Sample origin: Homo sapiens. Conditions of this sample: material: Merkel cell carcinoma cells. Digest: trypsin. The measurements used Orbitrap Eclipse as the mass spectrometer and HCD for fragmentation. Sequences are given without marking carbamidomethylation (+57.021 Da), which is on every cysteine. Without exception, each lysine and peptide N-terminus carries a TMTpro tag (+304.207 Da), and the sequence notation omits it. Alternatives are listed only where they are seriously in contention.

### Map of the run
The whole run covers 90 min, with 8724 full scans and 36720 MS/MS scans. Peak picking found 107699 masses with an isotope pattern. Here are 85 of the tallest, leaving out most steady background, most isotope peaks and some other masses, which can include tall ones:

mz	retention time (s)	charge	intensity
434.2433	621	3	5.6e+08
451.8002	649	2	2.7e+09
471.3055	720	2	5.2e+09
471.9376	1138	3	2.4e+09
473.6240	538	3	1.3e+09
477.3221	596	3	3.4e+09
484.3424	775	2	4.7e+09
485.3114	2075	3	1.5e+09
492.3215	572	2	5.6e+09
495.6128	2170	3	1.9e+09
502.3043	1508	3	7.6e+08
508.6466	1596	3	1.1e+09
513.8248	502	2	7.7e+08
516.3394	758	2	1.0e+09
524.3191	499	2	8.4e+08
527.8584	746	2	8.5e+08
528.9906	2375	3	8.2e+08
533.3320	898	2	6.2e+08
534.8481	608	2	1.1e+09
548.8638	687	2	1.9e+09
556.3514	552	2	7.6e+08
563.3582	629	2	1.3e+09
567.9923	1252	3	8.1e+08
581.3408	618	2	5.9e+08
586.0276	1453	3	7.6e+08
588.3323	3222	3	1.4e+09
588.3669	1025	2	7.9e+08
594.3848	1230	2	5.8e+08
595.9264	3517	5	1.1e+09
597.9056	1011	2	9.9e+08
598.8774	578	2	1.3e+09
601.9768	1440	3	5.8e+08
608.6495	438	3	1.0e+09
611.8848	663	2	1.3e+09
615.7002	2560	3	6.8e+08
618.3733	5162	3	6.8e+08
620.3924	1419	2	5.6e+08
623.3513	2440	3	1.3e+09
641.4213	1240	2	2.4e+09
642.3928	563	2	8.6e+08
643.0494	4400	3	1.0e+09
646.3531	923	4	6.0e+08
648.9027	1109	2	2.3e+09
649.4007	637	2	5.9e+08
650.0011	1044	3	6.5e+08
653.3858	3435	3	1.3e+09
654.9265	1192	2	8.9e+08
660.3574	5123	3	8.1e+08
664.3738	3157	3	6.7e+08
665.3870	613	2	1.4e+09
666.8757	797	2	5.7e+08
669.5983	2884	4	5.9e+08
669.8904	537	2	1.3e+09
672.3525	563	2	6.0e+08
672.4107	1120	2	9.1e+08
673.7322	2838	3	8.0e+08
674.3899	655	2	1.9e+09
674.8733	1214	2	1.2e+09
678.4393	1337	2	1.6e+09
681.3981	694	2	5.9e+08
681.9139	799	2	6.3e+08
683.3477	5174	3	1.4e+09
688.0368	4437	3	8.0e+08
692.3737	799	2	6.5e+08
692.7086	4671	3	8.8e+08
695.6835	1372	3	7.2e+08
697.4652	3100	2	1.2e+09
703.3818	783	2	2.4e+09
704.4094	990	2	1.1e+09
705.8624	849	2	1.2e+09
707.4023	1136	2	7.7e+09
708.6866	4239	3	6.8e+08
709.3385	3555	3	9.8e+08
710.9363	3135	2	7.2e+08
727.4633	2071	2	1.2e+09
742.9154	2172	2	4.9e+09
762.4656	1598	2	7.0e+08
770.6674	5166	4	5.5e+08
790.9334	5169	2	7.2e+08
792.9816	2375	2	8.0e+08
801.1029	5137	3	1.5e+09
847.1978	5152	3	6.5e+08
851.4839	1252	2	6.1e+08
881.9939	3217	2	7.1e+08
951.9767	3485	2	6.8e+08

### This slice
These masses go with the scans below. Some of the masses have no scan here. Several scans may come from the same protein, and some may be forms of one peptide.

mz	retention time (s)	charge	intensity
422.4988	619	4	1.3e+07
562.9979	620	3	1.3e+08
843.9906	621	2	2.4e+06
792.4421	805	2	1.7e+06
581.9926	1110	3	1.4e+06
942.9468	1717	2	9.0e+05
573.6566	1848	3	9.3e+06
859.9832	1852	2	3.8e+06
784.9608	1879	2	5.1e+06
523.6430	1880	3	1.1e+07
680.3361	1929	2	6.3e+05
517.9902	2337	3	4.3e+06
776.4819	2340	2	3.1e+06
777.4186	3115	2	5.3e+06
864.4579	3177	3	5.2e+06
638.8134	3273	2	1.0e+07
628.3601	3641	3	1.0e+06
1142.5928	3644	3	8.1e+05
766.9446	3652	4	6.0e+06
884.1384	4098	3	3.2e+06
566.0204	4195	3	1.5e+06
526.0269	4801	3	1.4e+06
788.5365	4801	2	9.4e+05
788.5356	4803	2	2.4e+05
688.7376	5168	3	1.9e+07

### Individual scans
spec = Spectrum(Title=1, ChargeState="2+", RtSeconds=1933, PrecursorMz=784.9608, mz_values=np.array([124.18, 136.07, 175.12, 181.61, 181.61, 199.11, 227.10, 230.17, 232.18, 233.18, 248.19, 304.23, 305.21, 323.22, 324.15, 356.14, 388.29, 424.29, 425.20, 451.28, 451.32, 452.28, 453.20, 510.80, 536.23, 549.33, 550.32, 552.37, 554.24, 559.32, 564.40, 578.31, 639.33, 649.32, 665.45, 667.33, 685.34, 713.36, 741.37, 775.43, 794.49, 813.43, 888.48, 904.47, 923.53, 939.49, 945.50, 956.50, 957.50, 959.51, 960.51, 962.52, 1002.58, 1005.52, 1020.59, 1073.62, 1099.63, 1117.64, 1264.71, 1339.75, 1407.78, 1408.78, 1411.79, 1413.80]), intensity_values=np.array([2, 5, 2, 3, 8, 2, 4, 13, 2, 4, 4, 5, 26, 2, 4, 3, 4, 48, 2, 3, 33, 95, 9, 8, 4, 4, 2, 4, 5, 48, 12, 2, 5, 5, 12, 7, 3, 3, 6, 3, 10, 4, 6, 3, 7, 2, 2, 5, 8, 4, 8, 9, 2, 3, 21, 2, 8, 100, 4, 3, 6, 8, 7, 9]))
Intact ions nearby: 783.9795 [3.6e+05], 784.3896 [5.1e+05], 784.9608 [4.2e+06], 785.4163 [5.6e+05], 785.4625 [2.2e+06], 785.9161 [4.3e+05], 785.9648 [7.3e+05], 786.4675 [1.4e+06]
Assigned peaks: y7 at 1117.64, b1 at 452.28, y7^2 at 559.32, a1 at 424.29, y1 at 451.32, tag ion at 305.21, y6 at 1020.59, y3 at 665.45, y2 at 564.40, y4 at 794.49, PPEE internal at 453.20, y6^2 at 510.80, y7-18 at 1099.63, y5 at 923.53, PPEETL internal at 667.33, PPEET internal at 554.24, PPE internal at 324.15, b2 at 549.33, PE internal at 227.10, b4 at 775.43, b5 at 904.47, b6 at 1005.52, PEE internal at 356.14, y6-18 at 1002.58, PE-28 internal at 199.11, y7-18^2 at 550.32
Candidates:
  FPPEETLK	99%
Source protein: Carboxypeptidase E (CPE, P16870)

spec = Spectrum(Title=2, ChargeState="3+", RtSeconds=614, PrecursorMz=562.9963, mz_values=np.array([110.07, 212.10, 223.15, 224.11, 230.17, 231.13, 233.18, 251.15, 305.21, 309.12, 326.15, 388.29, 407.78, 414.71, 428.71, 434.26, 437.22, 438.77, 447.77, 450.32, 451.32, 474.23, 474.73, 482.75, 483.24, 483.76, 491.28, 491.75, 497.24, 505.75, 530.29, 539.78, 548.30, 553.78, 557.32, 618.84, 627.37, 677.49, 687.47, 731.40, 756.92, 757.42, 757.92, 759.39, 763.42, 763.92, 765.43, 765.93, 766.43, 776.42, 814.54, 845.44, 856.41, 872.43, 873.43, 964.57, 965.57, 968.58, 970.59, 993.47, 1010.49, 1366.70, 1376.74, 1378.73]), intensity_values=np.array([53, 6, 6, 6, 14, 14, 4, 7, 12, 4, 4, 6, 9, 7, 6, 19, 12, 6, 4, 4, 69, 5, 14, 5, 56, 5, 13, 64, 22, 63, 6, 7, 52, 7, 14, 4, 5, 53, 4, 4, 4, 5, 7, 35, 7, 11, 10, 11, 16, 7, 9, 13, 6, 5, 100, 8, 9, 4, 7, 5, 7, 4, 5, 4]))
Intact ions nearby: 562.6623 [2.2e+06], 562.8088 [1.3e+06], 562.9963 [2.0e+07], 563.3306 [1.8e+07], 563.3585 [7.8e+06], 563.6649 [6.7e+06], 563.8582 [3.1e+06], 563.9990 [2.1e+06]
Assigned peaks: b6 at 873.43, y1 at 451.32, b7^2 at 505.75, imm. H at 110.07, y3 at 677.49, b3 at 548.30, b5 at 759.39, b7-17^2 at 497.24, b1 at 434.26, precursor-17^3 at 557.32, b2 at 491.28, a6 at 845.44, tag ion at 305.21, y4^2 at 407.78, y4 at 814.54, HL internal at 251.15, b7 at 1010.49, b8-17^2 at 553.78, HL-28 internal at 223.15, b6-17 at 856.41, b3-18 at 530.29, PN internal at 212.10, y9^2 at 627.37, b7-17 at 993.47, a5 at 731.40, PNN internal at 326.15, b9^2 at 618.84
Candidates:
  EGGPNNHLLK	99%
Source protein: Carboxypeptidase E (CPE, P16870)

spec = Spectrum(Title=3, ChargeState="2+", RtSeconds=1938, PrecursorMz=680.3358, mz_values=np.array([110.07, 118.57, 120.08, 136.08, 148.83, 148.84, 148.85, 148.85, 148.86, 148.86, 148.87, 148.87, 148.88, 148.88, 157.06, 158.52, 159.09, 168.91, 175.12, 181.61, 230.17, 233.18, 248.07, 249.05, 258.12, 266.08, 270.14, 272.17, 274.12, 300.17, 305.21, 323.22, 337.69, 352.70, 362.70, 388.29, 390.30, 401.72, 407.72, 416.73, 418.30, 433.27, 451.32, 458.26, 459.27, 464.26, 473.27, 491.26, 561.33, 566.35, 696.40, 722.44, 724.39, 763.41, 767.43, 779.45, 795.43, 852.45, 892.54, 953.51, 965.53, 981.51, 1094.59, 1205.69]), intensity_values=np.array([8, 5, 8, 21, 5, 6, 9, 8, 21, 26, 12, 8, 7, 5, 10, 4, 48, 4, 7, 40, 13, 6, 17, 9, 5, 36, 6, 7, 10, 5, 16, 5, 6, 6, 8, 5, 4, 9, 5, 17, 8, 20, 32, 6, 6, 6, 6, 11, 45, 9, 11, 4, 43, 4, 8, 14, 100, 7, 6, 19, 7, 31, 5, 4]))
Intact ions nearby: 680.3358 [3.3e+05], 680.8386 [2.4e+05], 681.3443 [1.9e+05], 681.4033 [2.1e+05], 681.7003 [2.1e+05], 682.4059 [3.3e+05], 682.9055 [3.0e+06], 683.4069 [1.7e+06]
Assigned peaks: b4 at 795.43, imm. W at 159.09, b2 at 561.33, b3 at 724.39, y2 at 266.08, b5 at 981.51, imm. Y at 136.08, b1 at 433.27, a5 at 953.51, y2-18 at 248.07, tag ion at 305.21, a3 at 696.40, LC internal at 274.12, a4 at 767.43, WL-28 internal at 272.17, b6 at 1094.59, WL internal at 300.17, AW internal at 258.12
Candidates:
  QQYAWLCS	99%
Source protein: eEF1A lysine and N-terminal methyltransferase (METTL13, Q8N6R0)

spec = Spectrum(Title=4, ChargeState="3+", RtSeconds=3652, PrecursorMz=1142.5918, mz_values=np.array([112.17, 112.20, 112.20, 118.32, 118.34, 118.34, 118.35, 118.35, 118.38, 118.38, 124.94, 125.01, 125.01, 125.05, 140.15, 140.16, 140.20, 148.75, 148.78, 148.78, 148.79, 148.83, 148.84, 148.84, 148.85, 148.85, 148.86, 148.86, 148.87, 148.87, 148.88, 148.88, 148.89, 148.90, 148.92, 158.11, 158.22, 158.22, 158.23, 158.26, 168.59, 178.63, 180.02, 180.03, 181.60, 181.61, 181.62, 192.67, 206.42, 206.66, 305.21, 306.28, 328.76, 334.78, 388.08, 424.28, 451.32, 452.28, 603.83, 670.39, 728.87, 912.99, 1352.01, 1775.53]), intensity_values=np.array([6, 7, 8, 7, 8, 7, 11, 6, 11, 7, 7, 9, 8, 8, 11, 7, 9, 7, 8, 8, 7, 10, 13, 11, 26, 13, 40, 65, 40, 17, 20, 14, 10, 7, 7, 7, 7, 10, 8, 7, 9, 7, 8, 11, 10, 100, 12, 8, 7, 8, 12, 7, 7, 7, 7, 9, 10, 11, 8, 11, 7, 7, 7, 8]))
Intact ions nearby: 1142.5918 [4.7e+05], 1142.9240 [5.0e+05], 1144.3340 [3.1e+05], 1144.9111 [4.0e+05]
Assigned peaks: nothing assigned
Candidates: none found

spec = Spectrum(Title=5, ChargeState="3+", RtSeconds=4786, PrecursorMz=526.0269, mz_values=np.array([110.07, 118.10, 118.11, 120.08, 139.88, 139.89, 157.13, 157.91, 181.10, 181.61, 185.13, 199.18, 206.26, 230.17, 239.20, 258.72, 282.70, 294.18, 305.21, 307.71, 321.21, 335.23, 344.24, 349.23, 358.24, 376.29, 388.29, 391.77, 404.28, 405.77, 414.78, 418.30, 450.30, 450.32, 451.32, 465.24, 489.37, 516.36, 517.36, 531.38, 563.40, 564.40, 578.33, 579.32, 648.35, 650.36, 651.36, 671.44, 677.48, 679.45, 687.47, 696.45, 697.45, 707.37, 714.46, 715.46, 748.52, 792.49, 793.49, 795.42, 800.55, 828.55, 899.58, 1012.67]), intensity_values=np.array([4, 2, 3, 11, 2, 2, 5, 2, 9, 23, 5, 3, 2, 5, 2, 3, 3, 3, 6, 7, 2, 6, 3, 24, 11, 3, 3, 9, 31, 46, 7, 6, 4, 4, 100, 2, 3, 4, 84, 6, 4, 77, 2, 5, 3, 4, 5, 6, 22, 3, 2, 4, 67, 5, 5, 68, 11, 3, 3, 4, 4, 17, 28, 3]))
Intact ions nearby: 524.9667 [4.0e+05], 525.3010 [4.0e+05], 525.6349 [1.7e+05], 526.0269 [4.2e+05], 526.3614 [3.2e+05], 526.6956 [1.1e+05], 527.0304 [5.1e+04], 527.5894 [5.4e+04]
Assigned peaks: y1 at 451.32, b2 at 517.36, y2 at 564.40, b4 at 715.46, b4-18 at 697.45, b1 at 404.28, b6 at 899.58, y3 at 677.48, b5 at 828.55, y4 at 748.52, tag ion at 305.21, LA-28 internal at 157.13, LA internal at 185.13, a5 at 800.55, a1 at 376.29, b7 at 1012.67, y2^2 at 282.70, a2 at 489.37, a4 at 687.47
Candidates:
  VIPTLALLK	99%
Source protein: Thioredoxin domain-containing protein 9 (TXNDC9, O14530)

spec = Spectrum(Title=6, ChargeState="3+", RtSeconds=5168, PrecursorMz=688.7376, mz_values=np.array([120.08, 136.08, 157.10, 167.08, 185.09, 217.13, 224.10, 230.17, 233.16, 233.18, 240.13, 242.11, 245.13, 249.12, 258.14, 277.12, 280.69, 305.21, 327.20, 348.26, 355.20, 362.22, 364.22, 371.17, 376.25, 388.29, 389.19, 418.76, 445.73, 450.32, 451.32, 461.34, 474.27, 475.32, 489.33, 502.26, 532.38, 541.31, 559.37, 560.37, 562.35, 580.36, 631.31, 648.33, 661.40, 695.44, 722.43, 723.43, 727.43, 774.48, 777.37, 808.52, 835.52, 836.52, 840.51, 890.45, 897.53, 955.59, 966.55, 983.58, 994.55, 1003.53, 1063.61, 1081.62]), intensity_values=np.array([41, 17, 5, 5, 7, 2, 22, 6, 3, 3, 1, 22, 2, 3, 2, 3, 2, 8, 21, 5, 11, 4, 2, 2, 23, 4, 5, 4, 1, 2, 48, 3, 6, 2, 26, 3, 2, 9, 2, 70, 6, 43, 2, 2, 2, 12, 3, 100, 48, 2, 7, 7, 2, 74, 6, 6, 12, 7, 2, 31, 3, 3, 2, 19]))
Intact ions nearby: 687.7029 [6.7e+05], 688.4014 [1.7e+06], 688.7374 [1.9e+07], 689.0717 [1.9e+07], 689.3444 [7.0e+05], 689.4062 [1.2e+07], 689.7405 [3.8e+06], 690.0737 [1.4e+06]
Assigned peaks: b4 at 723.43, b5 at 836.52, b3 at 560.37, y1 at 451.32, y3 at 727.43, y2 at 580.36, imm. F at 120.08, b6 at 983.58, b2 at 489.33, b1 at 376.25, PSG internal at 242.11, PSG-18 internal at 224.10, y7 at 1081.62, imm. Y at 136.08, a4 at 695.44, y5 at 897.53, PSGL internal at 355.20, y7^2 at 541.31, tag ion at 305.21, a6 at 955.59, PS internal at 185.09, a5 at 808.52, y4 at 840.51, y2-18 at 562.35, PS-28 internal at 157.10, PS-18 internal at 167.08, a1 at 348.26, a2 at 461.34, PSGLF internal at 502.26, FE internal at 277.12, FE-28 internal at 249.12, SGL internal at 258.14, y3^2 at 364.22, a3 at 532.38, y7-18 at 1063.61, PSGLFE internal at 631.31, y6-18 at 966.55, FP-28 internal at 217.13, FP internal at 245.13, SGL-18 internal at 240.13
Candidates:
  AIAYLFPSGLFEK	99%
Source protein: Small ribosomal subunit protein uS9m (MRPS9, P82933)

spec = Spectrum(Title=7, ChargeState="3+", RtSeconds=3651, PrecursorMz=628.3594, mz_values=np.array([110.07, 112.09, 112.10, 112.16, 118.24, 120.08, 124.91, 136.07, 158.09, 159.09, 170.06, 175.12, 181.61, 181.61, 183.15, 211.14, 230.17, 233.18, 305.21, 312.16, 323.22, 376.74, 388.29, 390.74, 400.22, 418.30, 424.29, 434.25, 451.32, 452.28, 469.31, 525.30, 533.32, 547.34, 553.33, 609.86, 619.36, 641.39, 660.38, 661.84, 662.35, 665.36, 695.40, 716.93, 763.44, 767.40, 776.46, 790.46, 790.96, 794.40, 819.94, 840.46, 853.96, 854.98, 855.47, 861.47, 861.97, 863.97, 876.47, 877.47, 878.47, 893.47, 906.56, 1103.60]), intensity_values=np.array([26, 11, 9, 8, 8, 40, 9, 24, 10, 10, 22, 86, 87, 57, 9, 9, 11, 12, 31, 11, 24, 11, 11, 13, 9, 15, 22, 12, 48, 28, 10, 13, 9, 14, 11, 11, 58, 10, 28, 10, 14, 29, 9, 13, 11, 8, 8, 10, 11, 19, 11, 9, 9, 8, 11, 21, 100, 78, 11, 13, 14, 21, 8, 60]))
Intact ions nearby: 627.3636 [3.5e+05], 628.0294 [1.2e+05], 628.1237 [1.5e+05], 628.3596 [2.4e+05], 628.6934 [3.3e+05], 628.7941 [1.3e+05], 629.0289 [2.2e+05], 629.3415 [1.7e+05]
Assigned peaks: y1 at 175.12, y9 at 1103.60, imm. F at 120.08, tag ion at 305.21, y5 at 665.36, b1 at 452.28, b9^2 at 660.38, a1 at 424.29, y7 at 893.47, y6 at 794.40, b10^2 at 716.93, b4^2 at 390.74, b11^2 isotope at 790.96, b2 at 553.33, imm. R-17 at 112.09, b8^2 at 609.86, b12^2 isotope at 855.47, b4-17 at 763.44, b11^2 at 790.46, y1-17 at 158.09, b12^2 at 854.98
Candidates:
  FTARPLVETIFER	99%
Source protein: Kinesin-like protein KIF2A (KIF2A, O00139)

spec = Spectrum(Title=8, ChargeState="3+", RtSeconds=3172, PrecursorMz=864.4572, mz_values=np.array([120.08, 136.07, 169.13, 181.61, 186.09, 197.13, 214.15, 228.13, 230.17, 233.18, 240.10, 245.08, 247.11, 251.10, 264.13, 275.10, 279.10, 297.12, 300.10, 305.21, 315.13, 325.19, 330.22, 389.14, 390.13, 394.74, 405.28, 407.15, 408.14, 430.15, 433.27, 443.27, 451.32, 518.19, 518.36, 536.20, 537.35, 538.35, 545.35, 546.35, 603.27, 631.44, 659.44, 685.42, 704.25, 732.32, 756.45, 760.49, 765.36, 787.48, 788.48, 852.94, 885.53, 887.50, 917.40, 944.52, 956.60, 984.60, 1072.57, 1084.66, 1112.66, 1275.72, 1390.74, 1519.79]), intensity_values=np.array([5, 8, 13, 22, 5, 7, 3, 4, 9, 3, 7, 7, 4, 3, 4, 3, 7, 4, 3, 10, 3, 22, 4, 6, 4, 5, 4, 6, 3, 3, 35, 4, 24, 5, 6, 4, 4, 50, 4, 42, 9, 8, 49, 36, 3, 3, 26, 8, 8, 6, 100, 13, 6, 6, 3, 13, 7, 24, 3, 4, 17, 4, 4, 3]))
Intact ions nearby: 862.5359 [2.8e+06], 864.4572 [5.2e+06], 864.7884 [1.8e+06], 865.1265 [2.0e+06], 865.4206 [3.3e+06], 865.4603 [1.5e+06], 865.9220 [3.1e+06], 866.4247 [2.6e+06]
Assigned peaks: b4 at 788.48, y2 at 538.35, b3 at 659.44, b2 at 546.35, y3 at 685.42, b1 at 433.27, y4 at 756.45, b6 at 984.60, y1 at 451.32, PVQ internal at 325.19, b7 at 1112.66, PV-28 internal at 169.13, y6 at 944.52, tag ion at 305.21, PVQYD internal at 603.27, a4 at 760.49, imm. Y at 136.07, a3 at 631.44, PV internal at 197.13, a6 at 956.60, DE internal at 245.08, YD internal at 279.10, b5 at 885.53, a2 at 518.36, QYD internal at 407.15, y5 at 887.50, imm. F at 120.08, QG internal at 186.09, a1 at 405.28, QYDE internal at 536.20, b9 at 1390.74, YDE-18 internal at 390.13, b8 at 1275.72, EQG-18 internal at 297.12, a7 at 1084.66, VQ internal at 228.13, DEQG internal at 430.15, PVQYDE internal at 732.32, b10 at 1519.79, EQG internal at 315.13, YDE internal at 408.14, y7 at 1072.57, YD-28 internal at 251.10
Candidates:
  QLIEPVQYDEQGMAFSK	99%
Source protein: Small ribosomal subunit protein uS9m (MRPS9, P82933)

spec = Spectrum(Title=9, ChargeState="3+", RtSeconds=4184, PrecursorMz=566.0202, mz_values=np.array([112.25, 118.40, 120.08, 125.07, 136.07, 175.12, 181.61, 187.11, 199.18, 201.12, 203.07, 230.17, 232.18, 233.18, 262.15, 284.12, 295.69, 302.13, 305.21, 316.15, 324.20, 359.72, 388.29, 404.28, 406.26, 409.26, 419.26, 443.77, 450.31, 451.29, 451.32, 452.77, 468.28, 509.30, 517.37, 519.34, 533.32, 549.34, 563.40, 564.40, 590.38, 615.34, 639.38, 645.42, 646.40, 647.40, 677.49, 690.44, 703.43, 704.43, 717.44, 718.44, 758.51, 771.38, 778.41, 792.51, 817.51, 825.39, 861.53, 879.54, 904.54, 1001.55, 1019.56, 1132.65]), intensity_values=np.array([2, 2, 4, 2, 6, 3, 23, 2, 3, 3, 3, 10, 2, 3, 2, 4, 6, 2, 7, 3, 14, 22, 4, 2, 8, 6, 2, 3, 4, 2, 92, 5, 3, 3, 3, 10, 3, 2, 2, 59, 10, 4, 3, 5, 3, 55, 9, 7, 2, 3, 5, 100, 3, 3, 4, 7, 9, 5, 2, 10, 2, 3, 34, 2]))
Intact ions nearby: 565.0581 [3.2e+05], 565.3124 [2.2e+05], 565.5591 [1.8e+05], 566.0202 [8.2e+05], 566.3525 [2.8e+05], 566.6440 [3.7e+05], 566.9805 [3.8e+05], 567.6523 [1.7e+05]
Assigned peaks: b5 at 718.44, y1 at 451.32, y2 at 564.40, b4 at 647.40, b8 at 1019.56, b2 at 519.34, b3 at 590.38, y5 at 879.54, y3 at 677.49, b6 at 817.51, b1 at 406.26, tag ion at 305.21, a5 at 690.44, y4 at 792.51, VSD-18 internal at 284.12, b8-18 at 1001.55, SDL internal at 316.15, SD internal at 203.07, VSD internal at 302.13, y5-18 at 861.53, b7 at 904.54, b9 at 1132.65, VS internal at 187.11
Candidates:
  TLAGAVSDLLK	99%
Source protein: Talin-2 (TLN2, Q9Y4G6)

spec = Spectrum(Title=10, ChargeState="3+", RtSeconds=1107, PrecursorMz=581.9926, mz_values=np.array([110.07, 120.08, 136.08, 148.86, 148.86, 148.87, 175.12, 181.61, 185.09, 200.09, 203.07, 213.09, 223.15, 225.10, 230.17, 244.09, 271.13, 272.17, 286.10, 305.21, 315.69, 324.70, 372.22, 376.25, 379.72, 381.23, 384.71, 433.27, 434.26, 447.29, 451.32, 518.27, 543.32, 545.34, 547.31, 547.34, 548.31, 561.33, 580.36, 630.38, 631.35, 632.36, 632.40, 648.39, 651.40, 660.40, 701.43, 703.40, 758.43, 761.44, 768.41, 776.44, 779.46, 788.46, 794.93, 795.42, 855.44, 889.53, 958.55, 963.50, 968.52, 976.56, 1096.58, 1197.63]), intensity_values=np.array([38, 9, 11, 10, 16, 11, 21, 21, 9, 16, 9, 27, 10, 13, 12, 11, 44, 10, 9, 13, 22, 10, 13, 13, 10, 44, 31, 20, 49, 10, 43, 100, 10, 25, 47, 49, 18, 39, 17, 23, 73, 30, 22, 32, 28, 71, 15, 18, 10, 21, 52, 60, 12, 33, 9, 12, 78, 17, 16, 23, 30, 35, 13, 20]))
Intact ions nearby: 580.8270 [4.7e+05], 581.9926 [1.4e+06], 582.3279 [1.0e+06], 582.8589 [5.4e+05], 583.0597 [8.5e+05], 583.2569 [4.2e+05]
Assigned peaks: y5 at 518.27, y8 at 855.44, y6 at 631.35, b4 at 776.44, y7 at 768.41, b2 at 547.34, b1 at 434.26, imm. H at 110.07, b6 at 976.56, b3 at 648.39, y7^2 at 384.71, y9 at 968.52, b3-18 at 630.38, y1 at 175.12, y11 at 1197.63, b7-18^2 at 548.31, b5 at 889.53, b6-18 at 958.55, tag ion at 305.21, y10 at 1096.58, SH internal at 225.10, b4-18 at 758.43
Candidates:
  EITQLSHLGQGTR	99%
Source protein: Non-receptor tyrosine-protein kinase TYK2 (TYK2, P29597)

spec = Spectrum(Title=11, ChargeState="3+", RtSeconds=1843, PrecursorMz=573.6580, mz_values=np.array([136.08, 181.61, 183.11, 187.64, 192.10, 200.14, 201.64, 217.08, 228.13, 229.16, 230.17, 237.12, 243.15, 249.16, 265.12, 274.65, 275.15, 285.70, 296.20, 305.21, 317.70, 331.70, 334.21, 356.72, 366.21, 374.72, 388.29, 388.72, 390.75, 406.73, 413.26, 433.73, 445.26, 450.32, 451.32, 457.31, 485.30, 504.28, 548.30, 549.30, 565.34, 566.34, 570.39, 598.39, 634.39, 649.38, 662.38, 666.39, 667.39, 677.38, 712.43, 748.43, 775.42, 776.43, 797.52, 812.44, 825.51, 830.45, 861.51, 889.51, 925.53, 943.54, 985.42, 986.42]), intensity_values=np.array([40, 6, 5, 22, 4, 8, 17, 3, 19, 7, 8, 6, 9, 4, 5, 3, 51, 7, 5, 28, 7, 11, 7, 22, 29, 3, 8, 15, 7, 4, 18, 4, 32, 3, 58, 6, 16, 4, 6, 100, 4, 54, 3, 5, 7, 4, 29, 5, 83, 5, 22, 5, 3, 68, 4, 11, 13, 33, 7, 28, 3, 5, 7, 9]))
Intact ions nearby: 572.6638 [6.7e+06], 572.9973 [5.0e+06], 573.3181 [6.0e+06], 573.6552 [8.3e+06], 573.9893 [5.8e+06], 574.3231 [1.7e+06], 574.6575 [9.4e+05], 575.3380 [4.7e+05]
Assigned peaks: b2 at 549.30, y3 at 667.39, b4 at 776.43, y1 at 451.32, y2 at 566.34, imm. Y at 136.08, y4 at 830.45, b3 at 662.38, b5 at 889.51, tag ion at 305.21, b4-64 at 712.43, IN internal at 228.13, b2-64 at 485.30, b5-64 at 825.51, y4-18 at 812.44, IN-28 internal at 200.14, a5 at 861.51, a3 at 634.39, YT-28 internal at 237.12, b3-64 at 598.39, YT internal at 265.12, y5 at 943.54, a4 at 748.43, y3-18 at 649.38, y4-18^2 at 406.73, INLY internal at 504.28, y5-18 at 925.53, TD internal at 217.08
Candidates:
  PM(+15.99)INLYTDK	99%
Source protein: TATA-binding protein-associated factor 2N (TAF15, Q92804)

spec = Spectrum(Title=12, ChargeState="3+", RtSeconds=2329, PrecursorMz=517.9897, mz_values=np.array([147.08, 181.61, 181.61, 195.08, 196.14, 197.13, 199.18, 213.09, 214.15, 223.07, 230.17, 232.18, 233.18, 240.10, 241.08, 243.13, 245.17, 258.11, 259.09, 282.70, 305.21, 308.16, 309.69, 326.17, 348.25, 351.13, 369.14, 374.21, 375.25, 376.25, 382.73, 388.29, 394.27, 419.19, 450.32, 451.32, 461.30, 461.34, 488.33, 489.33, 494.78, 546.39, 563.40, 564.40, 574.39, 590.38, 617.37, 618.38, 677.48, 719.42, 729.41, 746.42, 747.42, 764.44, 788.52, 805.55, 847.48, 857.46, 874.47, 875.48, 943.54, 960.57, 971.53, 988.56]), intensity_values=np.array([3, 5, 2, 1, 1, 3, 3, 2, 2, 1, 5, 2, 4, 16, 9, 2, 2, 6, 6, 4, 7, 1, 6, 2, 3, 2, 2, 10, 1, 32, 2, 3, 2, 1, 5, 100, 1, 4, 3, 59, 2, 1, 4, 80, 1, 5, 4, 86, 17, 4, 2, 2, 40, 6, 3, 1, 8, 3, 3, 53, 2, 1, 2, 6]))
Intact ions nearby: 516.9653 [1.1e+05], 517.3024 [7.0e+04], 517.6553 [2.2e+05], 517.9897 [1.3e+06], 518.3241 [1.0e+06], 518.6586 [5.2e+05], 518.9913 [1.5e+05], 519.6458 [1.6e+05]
Assigned peaks: y1 at 451.32, b3 at 618.38, y2 at 564.40, b2 at 489.33, b5 at 875.48, b4 at 747.42, b1 at 376.25, y3 at 677.48, EQ-18 internal at 240.10, EE-18 internal at 241.08, a5 at 847.48, tag ion at 305.21, EQ internal at 258.11, b6 at 988.56, EE internal at 259.09, a3 at 590.38, a4 at 719.42, a2 at 461.34, y2^2 at 282.70, a1 at 348.25, y4-17 at 788.52, b5-18 at 857.46, b4-18 at 729.41, LE internal at 243.13, b6-17 at 971.53, a6 at 960.57, y4 at 805.55, y2-18 at 546.39
Candidates:
  ALEEQLLK	99%
Source protein: Cysteine-rich hydrophobic domain-containing protein 2 (CHIC2, Q9UKJ5)

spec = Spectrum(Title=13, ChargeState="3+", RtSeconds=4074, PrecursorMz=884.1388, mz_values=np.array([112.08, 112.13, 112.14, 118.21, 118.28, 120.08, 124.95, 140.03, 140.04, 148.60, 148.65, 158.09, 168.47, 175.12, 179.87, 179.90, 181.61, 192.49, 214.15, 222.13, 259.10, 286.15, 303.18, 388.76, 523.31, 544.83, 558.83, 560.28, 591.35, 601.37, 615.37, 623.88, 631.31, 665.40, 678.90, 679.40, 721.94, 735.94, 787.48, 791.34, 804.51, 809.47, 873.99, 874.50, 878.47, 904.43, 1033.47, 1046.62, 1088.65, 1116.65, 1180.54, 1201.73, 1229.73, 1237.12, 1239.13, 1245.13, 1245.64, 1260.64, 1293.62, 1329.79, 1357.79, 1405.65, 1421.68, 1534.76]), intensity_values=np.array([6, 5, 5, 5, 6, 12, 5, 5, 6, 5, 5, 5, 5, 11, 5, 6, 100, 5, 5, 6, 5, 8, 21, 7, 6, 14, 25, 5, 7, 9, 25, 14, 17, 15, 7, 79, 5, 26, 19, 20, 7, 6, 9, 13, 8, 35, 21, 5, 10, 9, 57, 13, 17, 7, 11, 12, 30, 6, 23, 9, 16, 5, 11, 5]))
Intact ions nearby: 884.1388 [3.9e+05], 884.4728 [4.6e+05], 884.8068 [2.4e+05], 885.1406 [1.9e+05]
Assigned peaks: b10^2 at 679.40, y9 at 1180.54, y7 at 904.43, b11^2 at 735.94, b9^2 at 615.37, b8^2 at 558.83, y10 at 1293.62, y8 at 1033.47, y2 at 303.18, y6 at 791.34, b4-17 at 787.48, y5 at 631.31, b9 at 1229.73, b10 at 1357.79, b13^2 isotope at 874.50, a9 at 1201.73, imm. F at 120.08, y11 at 1421.68, y1 at 175.12, a8 at 1088.65, b13^2 at 873.99, b8 at 1116.65, a10 at 1329.79, precursor-17^3 at 878.47, y2-17 at 286.15, b2-17 at 591.35, b4 at 804.51, b7^2 at 523.31, b12^2 at 809.47, y4 at 560.28, y12 at 1534.76
Candidates:
  FRPVPGSALQIFELCAQEQR	99%
Source protein: eEF1A lysine and N-terminal methyltransferase (METTL13, Q8N6R0)

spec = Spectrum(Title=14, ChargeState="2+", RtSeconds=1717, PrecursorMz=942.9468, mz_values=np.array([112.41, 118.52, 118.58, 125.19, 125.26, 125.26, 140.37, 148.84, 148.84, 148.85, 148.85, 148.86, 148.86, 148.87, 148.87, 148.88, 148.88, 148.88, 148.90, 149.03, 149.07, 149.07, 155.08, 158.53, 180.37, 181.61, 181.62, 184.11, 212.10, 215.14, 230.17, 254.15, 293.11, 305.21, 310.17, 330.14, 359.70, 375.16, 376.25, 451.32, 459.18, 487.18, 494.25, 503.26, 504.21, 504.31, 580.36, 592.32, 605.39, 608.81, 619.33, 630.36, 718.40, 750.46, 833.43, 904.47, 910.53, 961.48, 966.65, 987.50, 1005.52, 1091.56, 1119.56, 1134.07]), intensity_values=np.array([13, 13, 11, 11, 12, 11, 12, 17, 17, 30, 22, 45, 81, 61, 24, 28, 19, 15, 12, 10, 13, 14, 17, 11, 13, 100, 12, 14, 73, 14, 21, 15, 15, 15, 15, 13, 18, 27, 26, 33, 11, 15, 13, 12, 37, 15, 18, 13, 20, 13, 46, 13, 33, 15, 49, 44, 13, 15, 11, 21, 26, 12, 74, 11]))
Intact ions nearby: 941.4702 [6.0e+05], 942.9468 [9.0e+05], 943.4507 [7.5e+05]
Assigned peaks: b8 at 1119.56, b5 at 833.43, b3 at 619.33, b6 at 904.47, PNYE internal at 504.21, b4 at 718.40, PNY internal at 375.16, b7 at 1005.52, b1 at 376.25, b7-18 at 987.50, tag ion at 305.21, b2 at 504.31, a8 at 1091.56
Candidates:
  AQDVDATNPNYEIM	99%
Source protein: Kinesin-like protein KIF2A (KIF2A, O00139)

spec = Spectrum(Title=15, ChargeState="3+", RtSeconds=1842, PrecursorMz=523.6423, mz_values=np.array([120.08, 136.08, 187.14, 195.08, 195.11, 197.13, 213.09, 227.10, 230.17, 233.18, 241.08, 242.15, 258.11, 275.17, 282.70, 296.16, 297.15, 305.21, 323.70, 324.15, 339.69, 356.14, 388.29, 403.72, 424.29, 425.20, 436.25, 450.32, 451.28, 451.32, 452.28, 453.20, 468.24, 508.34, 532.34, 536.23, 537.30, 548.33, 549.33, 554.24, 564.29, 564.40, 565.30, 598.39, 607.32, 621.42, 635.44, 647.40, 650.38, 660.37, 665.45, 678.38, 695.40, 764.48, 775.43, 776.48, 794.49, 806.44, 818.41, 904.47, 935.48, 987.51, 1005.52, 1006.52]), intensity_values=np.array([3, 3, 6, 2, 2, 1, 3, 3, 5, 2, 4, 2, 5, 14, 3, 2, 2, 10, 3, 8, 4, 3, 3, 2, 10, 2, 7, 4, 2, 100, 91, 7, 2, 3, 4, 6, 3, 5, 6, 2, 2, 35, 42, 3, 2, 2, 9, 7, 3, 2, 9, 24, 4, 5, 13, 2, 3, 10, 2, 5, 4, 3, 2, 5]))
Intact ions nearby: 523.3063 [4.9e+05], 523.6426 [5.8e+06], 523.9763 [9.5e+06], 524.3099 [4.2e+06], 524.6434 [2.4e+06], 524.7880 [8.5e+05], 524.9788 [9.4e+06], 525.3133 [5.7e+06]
Same neutral mass as scan 1, at another charge, but 2 min earlier. Recurring here: that scan's b2, b4, b5, b6, y1, y2, y3 and y4.
Assigned peaks: y1 at 451.32, b1 at 452.28, y2 at 564.40, b4 at 775.43, a1 at 424.29, tag ion at 305.21, y3 at 665.45, PPE internal at 324.15, PPEE internal at 453.20, b2 at 549.33, b5 at 904.47, b6-18 at 987.51, y2^2 at 282.70, PE internal at 227.10, y4 at 794.49, PEE internal at 356.14, imm. F at 120.08, PP internal at 195.11, y4-18 at 776.48, b6 at 1005.52, PPEET internal at 554.24
Candidates:
  FPPEETLK	99%
Source protein: Carboxypeptidase E (CPE, P16870)

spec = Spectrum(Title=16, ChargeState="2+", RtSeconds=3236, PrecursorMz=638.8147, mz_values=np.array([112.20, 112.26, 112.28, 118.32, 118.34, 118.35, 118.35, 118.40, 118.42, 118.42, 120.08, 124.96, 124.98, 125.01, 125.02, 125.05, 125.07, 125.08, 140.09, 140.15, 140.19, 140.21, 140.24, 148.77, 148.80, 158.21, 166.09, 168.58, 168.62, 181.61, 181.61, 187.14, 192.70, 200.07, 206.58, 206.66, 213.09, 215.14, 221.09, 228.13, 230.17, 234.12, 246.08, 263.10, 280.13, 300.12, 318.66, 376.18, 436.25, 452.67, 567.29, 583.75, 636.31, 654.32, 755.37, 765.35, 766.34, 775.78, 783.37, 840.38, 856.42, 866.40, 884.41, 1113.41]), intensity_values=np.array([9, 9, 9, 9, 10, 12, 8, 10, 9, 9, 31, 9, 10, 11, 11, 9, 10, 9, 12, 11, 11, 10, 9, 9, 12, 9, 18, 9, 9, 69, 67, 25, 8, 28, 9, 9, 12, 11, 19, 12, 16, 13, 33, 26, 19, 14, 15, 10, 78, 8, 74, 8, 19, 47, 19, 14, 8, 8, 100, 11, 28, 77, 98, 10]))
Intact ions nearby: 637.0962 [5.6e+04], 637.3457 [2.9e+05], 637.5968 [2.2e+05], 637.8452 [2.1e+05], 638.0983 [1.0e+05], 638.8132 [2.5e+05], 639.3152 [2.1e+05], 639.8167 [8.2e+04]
Assigned peaks: b4 at 783.37, b5 at 884.41, b1 at 436.25, b5-18 at 866.40, b2 at 567.29, b3 at 654.32, imm. F at 120.08, a5 at 856.42, y2-17 at 263.10, TL-28 internal at 187.14, y2 at 280.13, b3-18 at 636.31, a4 at 755.37, y1 at 166.09, b4-18 at 765.35, LN internal at 228.13, TL internal at 215.14, y3-17 at 376.18
Candidates:
  MMSETLNF	99%
Source protein: Carboxypeptidase E (CPE, P16870)

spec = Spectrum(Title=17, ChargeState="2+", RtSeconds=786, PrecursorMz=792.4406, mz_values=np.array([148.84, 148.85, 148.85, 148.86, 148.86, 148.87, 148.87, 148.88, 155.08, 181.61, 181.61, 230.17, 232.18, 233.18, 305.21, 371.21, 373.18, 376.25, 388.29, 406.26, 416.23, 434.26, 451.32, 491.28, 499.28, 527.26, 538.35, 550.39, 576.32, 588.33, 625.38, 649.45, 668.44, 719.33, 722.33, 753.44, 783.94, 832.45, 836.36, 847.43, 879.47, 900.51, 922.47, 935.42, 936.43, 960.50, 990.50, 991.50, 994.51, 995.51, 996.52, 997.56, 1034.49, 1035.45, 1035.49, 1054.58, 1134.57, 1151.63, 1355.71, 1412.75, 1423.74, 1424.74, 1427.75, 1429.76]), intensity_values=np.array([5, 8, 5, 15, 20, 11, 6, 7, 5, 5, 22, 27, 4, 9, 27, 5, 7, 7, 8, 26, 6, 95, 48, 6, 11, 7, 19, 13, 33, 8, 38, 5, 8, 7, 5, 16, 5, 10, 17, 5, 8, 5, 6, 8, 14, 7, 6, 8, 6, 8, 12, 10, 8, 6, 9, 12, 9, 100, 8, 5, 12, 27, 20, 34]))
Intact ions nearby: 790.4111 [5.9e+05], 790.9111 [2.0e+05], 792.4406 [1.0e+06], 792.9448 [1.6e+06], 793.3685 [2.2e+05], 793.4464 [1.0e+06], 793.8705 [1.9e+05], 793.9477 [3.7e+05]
Assigned peaks: y1 at 451.32, tag ion at 305.21, b5 at 836.36, y2 at 550.39, b7 isotope at 1035.49, b7 at 1034.49, b6 at 935.42, b1 at 376.25, b2 at 491.28, y3 at 649.45
Candidates:
  ADDDDVVVK	90%
Source protein: Talin-2 (TLN2, Q9Y4G6)

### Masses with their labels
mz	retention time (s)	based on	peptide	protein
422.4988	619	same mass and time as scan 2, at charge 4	EGGPNNHLLK	CPE
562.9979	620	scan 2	EGGPNNHLLK	CPE
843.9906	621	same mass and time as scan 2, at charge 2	EGGPNNHLLK	CPE
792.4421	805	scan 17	ADDDDVVVK	TLN2
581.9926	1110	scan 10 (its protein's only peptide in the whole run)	EITQLSHLGQGTR	TYK2 (rests on one peptide)
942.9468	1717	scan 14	AQDVDATNPNYEIM	KIF2A
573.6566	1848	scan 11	PM(+15.99)INLYTDK	TAF15
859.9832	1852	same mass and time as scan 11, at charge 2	PM(+15.99)INLYTDK	TAF15
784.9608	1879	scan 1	FPPEETLK	CPE
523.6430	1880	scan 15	FPPEETLK	CPE
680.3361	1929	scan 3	QQYAWLCS	METTL13
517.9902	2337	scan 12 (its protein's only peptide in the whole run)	ALEEQLLK	CHIC2 (rests on one peptide)
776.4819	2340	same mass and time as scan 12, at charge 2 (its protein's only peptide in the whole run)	ALEEQLLK	CHIC2 (rests on one peptide)
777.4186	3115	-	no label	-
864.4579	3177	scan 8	QLIEPVQYDEQGMAFSK	MRPS9
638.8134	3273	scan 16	MMSETLNF	CPE
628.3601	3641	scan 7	FTARPLVETIFER	KIF2A
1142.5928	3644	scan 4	no label	-
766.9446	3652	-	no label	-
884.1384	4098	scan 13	FRPVPGSALQIFELCAQEQR	METTL13
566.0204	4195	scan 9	TLAGAVSDLLK	TLN2
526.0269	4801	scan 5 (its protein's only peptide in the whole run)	VIPTLALLK	TXNDC9 (rests on one peptide)
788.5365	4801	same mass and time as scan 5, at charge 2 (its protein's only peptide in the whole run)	VIPTLALLK	TXNDC9 (rests on one peptide)
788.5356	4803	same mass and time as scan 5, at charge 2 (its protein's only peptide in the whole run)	VIPTLALLK	TXNDC9 (rests on one peptide)
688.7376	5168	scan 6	AIAYLFPSGLFEK	MRPS9

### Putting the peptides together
- Scans 1, 2, 15 and 16: 3 peptides of Carboxypeptidase E (CPE, P16870). These scans cover residues 204-213, 348-355 and 469-476 of its 476 residues.
- Scans 3 and 13: 2 peptides of eEF1A lysine and N-terminal methyltransferase (METTL13, Q8N6R0). These scans cover residues 212-231 and 250-257 of its 699 residues.
- Scans 6 and 8: 2 peptides of Small ribosomal subunit protein uS9m (MRPS9, P82933). These scans cover residues 107-119 and 255-271 of its 396 residues.
- Scans 7 and 14: 2 peptides of Kinesin-like protein KIF2A (KIF2A, O00139). These scans cover residues 185-198 and 292-304 of its 706 residues.
- Scans 9 and 17: 2 peptides of Talin-2 (TLN2, Q9Y4G6). These scans cover residues 617-627 and 2483-2491 of its 2542 residues.